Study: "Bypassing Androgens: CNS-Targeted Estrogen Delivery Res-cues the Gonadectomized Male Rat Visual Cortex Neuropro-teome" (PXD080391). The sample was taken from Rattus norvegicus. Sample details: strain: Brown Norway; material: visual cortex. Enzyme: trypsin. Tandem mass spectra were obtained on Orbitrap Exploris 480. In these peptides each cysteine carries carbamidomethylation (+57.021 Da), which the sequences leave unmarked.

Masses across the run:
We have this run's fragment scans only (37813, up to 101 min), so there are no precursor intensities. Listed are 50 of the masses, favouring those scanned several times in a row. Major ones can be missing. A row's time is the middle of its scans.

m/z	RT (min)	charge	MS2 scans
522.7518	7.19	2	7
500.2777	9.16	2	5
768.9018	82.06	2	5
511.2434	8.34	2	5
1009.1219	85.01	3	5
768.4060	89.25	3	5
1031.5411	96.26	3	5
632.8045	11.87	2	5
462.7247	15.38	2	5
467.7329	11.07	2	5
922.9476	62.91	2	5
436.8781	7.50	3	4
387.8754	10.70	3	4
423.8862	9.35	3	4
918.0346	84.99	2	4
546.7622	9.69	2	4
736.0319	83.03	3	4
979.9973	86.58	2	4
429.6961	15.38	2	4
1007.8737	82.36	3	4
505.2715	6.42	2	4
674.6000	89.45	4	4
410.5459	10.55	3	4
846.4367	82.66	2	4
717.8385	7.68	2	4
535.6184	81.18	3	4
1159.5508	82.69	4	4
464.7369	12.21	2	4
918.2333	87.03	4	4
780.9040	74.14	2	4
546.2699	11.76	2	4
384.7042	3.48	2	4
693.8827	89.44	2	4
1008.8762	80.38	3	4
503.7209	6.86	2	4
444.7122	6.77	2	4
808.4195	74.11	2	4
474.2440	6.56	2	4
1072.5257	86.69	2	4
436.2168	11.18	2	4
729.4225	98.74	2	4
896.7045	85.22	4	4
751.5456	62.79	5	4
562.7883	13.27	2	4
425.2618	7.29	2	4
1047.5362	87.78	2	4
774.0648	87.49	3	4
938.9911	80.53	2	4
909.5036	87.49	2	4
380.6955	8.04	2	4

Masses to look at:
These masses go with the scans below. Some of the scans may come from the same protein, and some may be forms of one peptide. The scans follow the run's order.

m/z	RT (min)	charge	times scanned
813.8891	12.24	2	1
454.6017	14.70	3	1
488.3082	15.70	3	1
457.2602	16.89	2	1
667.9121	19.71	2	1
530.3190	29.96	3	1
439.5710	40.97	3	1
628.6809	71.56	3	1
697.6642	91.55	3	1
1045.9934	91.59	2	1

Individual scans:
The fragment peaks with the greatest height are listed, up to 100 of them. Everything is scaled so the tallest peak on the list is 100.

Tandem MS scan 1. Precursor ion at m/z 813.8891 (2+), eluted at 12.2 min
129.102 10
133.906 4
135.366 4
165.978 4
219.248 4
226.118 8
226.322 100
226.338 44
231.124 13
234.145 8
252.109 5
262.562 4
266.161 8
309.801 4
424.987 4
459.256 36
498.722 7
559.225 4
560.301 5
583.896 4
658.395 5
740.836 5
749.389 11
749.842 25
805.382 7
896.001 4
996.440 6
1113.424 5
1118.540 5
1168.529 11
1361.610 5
Explained peaks: y1-H2O 129.102, y2 234.145, b2 266.161, y4 459.256, b9++ 498.722, y5 560.301, b14++ 740.836, y14++ 749.842, p-NH3++ 805.382, b9 996.440, y11 1118.540, b11 1168.529, y13 1361.610
Call: KHNETADEAATPQSK - almost certain, 99%

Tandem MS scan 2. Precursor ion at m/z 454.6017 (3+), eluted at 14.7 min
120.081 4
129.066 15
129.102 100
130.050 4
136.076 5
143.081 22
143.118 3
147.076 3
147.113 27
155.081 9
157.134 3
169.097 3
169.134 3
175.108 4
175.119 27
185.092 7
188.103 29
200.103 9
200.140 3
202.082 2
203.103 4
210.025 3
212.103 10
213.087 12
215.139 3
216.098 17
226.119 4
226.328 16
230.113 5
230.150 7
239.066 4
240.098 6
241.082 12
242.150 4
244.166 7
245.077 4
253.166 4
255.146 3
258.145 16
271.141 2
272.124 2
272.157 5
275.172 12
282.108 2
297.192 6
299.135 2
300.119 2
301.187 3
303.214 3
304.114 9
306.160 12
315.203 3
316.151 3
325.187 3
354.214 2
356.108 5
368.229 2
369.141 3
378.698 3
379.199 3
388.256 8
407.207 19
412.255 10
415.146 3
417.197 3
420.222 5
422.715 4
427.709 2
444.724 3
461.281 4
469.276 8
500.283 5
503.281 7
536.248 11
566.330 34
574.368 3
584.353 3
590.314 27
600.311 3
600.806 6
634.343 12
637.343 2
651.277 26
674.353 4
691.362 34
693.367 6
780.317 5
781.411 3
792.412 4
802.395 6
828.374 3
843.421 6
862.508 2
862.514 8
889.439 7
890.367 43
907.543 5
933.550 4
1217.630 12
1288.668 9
Explained peaks: y1-H2O 129.102, y1 147.113, b2 200.103, y2-H2O 200.140, y3-H2O 297.192, y3 315.203, y4 412.255, y5 469.276, b5 500.283, y6 566.330, y9 862.514, y10 933.550
Call: AQTKAPAKPGPPAK - highly likely, 90%
Likely also present: NTTSDLQK, charge 2, m/z 453.73; its peaks: b2 216.098, y2 275.172, y3 388.256, y4 503.281, y5 590.314, y6 691.362, y7 792.412

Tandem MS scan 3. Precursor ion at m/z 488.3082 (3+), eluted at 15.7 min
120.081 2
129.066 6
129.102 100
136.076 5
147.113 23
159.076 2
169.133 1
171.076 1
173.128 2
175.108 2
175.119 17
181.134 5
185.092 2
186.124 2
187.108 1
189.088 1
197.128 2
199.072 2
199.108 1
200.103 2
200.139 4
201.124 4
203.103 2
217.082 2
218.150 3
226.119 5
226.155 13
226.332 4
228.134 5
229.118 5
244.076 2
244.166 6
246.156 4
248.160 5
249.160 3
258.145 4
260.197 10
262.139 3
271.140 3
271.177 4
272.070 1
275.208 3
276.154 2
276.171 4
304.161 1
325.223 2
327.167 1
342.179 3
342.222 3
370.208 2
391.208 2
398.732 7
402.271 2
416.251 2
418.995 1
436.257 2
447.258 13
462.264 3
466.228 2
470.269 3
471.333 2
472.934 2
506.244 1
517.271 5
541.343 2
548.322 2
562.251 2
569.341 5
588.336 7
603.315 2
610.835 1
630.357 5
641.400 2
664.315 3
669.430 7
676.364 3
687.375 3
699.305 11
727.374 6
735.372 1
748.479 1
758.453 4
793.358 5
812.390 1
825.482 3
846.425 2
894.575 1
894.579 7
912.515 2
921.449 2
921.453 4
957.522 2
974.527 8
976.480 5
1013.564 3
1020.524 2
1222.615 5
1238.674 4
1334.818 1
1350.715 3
Explained peaks: y1-H2O 129.102, y1 147.113, b2 200.139, b3 271.177, y2 275.208, b7-H2O++ 276.171, b6 470.269, y4 471.333, a7 541.343, b7 569.341, y6 669.430, y8 894.579, y14 1334.818
Call: KAAGAAVPKPTPVKK - highly likely, 90%

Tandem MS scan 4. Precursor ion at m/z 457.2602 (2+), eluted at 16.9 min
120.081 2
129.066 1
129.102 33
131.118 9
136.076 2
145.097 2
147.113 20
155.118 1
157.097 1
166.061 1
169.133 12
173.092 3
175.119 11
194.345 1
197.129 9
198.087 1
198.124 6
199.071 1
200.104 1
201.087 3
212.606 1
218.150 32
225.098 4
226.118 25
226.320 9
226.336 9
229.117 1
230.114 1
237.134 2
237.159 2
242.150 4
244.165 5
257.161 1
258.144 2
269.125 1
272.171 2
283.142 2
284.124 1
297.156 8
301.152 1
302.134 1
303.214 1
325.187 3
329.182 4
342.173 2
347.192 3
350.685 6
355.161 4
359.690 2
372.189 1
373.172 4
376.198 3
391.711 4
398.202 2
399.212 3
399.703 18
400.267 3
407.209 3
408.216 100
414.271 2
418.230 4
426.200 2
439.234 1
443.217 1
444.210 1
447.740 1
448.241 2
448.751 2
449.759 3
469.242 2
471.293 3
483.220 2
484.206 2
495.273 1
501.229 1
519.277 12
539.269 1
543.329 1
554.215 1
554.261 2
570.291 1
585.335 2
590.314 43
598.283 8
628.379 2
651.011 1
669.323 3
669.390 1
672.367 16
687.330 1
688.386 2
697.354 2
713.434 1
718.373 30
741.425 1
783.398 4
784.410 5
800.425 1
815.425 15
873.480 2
Explained peaks: y1-H2O 129.102, y1 147.113, y2 218.150, b2 242.150, b3 329.182, y8-H2O++ 391.711, y4 414.271, b4-NH3 426.200, y5 471.293, b5-NH3 483.220, y6 585.335, y7 672.367, y8-NH3 783.398, y8 800.425
Call: LQSNGPVAK - almost certain, 99%
Likely also present: VPQATAEAK, charge 2, m/z 457.75; its peaks: b2 197.129, b3 325.187, y3 347.192, y4 418.230, y5 519.277, y6 590.314, b7 697.354, y7 718.373, y8 815.425

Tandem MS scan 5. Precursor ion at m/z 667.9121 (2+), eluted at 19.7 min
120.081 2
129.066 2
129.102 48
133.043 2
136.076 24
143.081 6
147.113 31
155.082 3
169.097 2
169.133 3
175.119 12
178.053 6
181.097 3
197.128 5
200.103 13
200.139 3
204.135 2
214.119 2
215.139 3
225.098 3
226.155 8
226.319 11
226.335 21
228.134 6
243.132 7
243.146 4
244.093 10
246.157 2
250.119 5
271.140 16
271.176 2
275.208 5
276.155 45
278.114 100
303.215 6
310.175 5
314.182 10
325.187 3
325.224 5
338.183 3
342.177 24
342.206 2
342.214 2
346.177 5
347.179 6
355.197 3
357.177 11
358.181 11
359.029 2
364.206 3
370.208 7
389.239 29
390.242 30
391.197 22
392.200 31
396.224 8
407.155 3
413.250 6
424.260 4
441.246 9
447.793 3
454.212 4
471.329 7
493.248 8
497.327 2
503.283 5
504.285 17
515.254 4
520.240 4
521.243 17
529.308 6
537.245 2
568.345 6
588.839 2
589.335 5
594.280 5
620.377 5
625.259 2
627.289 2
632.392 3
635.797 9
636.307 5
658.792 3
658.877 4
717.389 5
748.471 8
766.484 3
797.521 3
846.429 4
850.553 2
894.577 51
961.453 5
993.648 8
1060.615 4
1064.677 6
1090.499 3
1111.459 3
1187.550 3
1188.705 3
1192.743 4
Compared with scan 3, this peptide measures about 128.09 Da lighter. Shared peaks include scan 3's y1, y2, y4 and y8. Shifted by that mass: that scan's b3 to 143.081 (b2 here), b6 to 342.177 (b5 here), b7 to 441.246 (b6 here).
Explained peaks: y1-H2O 129.102, b2 143.081, y1 147.113, b3 200.103, a4 243.146, b4 271.140, y2 275.208, a5 314.182, b8-NH3++ 325.187, internal VPK 325.224, b5 342.177, a6 413.250, b6 441.246, y8++ 447.793, y4 471.329, y9++ 497.327, internal PKPTPV 620.377, y13++ 632.392, y7 797.521, y8 894.577, y9 993.648, b12 1060.615, y10 1064.677, b13 1188.705, y12 1192.743
Call: AAGAAVPKPTPVKK - almost certain, 99%

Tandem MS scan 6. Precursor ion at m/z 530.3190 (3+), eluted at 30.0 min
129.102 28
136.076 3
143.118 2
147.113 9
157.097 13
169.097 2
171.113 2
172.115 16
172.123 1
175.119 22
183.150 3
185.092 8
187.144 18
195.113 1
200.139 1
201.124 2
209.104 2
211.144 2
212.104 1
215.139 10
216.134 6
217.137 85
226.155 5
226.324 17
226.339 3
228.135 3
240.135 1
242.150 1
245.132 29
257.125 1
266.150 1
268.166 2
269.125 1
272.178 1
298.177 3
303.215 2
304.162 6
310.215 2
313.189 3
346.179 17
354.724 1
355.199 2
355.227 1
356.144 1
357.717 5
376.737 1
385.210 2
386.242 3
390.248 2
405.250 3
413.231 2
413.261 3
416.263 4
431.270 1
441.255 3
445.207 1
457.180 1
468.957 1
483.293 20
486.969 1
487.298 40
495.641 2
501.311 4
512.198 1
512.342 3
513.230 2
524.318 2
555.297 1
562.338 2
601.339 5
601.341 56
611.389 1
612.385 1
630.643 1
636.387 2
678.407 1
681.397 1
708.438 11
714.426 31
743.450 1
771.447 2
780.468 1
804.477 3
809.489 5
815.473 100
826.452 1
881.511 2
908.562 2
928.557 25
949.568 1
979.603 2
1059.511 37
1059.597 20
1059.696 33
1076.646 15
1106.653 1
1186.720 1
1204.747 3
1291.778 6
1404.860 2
Explained peaks: y1-H2O 129.102, y1 147.113, a2 157.097, b2 185.092, y2-H2O 200.139, y2-NH3 201.124, y5++ 242.150, b3 298.177, y7++ 354.724, b4 385.210, y4 386.242, y8++ 405.250, b9++ 441.255, y14+++ 468.957, y5 483.293, y15+++ 501.311, p-H2O+++ 524.318, y6 611.389, b7 681.397, y7 708.438, b8 780.468, y8 809.489, b9 881.511, y9 908.562, y10 979.603, y11 1076.646, b11 1106.653, y12-H2O 1186.720, y12 1204.747, y13 1291.778, y14 1404.860
Call: SPLSKPAVTPKPPAAK - almost certain, 99%
Likely also present: MLTINPSKR, charge 2, m/z 530.30; its peaks: y1 175.119, b2 245.132, y2 303.215, b3 346.179, y3 390.248, y4 487.298, y5 601.341, y6 714.426, y7 815.473, y8 928.557

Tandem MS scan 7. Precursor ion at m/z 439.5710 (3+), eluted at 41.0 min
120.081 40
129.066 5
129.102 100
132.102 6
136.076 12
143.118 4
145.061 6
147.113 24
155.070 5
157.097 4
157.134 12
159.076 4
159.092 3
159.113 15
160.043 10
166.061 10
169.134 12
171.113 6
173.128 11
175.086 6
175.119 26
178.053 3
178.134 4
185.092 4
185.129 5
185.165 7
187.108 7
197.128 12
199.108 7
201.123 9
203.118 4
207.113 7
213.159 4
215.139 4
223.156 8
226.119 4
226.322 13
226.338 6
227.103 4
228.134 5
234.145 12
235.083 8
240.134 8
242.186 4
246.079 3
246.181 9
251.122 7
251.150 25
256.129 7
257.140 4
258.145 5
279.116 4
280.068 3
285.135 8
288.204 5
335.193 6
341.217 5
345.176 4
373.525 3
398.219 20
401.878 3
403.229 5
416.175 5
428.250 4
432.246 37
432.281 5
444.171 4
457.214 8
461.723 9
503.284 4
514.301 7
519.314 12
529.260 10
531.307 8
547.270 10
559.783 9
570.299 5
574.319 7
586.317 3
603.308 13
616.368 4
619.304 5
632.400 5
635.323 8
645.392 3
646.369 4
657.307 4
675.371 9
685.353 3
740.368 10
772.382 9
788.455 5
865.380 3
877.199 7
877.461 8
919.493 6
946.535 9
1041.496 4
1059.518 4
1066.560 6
Explained peaks: imm(F) 120.081, y1-H2O 129.102, y1 147.113, a2 223.156, y2 234.145, b2 251.150, b4-H2O++ 256.129, y3 335.193, b3 398.219, y10+++ 401.878, internal HFM 416.175, y4 432.246, b4 529.260, y5 547.270, y6 675.371, y7 788.455, y8 919.493, y9 1066.560
Call: LHFMIKDPTSK - almost certain, 99%
Likely also present: KLADEQLSSVVK, charge 3, m/z 439.59; its peaks: b2 242.186, y2 246.181, b4 428.250, y4 432.281, y5 519.314, y6 632.400, b6 685.353

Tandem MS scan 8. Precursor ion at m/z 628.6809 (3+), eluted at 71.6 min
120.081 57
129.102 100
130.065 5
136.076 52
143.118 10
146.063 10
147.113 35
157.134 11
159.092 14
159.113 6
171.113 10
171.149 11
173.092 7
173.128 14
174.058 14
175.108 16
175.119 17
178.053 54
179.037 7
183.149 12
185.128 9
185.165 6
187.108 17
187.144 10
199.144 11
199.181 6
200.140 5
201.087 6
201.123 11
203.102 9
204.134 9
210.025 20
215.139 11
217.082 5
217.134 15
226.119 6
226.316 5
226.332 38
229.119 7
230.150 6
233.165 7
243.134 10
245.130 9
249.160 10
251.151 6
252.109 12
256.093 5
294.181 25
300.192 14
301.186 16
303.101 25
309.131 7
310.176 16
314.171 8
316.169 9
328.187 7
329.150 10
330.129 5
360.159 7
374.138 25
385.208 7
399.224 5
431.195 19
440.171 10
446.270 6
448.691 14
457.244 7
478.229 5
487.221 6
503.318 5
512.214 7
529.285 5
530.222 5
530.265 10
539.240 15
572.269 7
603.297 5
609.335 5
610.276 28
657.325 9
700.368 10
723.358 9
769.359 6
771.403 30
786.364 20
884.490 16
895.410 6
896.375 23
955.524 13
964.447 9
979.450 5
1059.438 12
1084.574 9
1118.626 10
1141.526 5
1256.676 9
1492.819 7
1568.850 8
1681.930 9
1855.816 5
Explained peaks: y1-H2O 129.102, y1 147.113, a2 175.108, y3-NH3++ 187.108, b2 203.102, y4 503.318, y10 1118.626, y14 1568.850, y15 1681.930
Call: TTIEAIHGLMSQVIKDK - highly likely, 90%
Likely also present: NHGMVALGDTVEEAFYK, charge 3, m/z 627.63; its peaks: b2 252.109, b3 309.131, y2 310.176, b4 440.171, y3 457.244, b5 539.240, b6 610.276, y5 657.325, b7 723.358, y6 786.364, b9 895.410

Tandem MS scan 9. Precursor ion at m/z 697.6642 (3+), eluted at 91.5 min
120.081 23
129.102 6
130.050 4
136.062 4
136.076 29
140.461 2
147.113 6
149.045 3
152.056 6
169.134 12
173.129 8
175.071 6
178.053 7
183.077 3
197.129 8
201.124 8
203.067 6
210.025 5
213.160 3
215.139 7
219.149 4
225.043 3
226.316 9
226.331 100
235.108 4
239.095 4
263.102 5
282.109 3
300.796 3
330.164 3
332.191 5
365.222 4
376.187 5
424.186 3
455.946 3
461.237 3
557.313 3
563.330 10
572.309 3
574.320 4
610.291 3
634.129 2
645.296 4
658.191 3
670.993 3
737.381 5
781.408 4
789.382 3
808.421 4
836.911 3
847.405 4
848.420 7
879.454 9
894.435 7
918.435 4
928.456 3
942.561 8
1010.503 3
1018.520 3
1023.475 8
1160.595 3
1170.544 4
Explained peaks: y1-H2O 129.102, imm(Y) 136.076, y1 147.113, y2-NH3 201.124, y3 332.191, y4 461.237, y5 574.320, y6 737.381, b8 789.382, y7 808.421, y8 879.454, b9 918.435, y9 1010.503
Call: VNAQAAAYEYMAAYIENAK - almost certain, 99%

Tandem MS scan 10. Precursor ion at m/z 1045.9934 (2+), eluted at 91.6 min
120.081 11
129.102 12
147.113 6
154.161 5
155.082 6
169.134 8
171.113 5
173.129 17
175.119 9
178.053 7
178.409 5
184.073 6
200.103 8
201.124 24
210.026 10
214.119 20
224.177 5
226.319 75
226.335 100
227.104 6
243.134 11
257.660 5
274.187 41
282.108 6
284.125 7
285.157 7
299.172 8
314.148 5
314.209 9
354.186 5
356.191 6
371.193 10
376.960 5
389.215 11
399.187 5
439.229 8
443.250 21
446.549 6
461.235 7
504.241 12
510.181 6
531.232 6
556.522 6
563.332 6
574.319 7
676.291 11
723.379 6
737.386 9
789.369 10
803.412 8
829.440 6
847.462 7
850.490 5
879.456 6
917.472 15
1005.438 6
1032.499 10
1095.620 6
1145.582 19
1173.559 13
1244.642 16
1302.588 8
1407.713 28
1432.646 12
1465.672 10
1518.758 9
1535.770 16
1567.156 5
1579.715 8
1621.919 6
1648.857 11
Same neutral mass as scan 9, at another charge and at about the same time. Shared peaks include that scan's y1, y4, y5, y6 and y8.
Explained peaks: y1-H2O 129.102, y1 147.113, y2-NH3 201.124, b2 214.119, b3 285.157, y4 461.235, y5 574.319, y6 737.386, y8 879.456, y10 1173.559, y11 1302.588, y12 1465.672
Call: VNAQAAAYEYMAAYIENAK - highly likely, 90%

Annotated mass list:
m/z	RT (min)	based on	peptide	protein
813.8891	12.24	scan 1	KHNETADEAATPQSK	Nolc1
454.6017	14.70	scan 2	AQTKAPAKPGPPAK	Nolc1
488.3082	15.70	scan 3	KAAGAAVPKPTPVKK	Nolc1
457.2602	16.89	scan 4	LQSNGPVAK	Nolc1
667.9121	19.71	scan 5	AAGAAVPKPTPVKK	Nolc1
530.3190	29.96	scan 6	SPLSKPAVTPKPPAAK	Nolc1
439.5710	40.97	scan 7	LHFMIKDPTSK	Gaa
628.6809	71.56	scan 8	TTIEAIHGLMSQVIKDK	Cops5
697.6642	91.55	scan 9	VNAQAAAYEYMAAYIENAK	Cops5
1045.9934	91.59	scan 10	VNAQAAAYEYMAAYIENAK	Cops5

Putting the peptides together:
- Scans 1, 2, 3, 4, 5 and 6: 6 peptides of Nucleolar and coiled-body phosphoprotein 1 (Nolc1, P41777). These scans cover residues 68-76, 201-214, 395-410, 502-516 and 592-606 of its 704 residues.
- Scans 8, 9 and 10: 2 peptides of COP9 signalosome complex subunit 5 (Cops5, F7EUU4). These scans cover residues 162-180 and 365-381 of its 389 residues.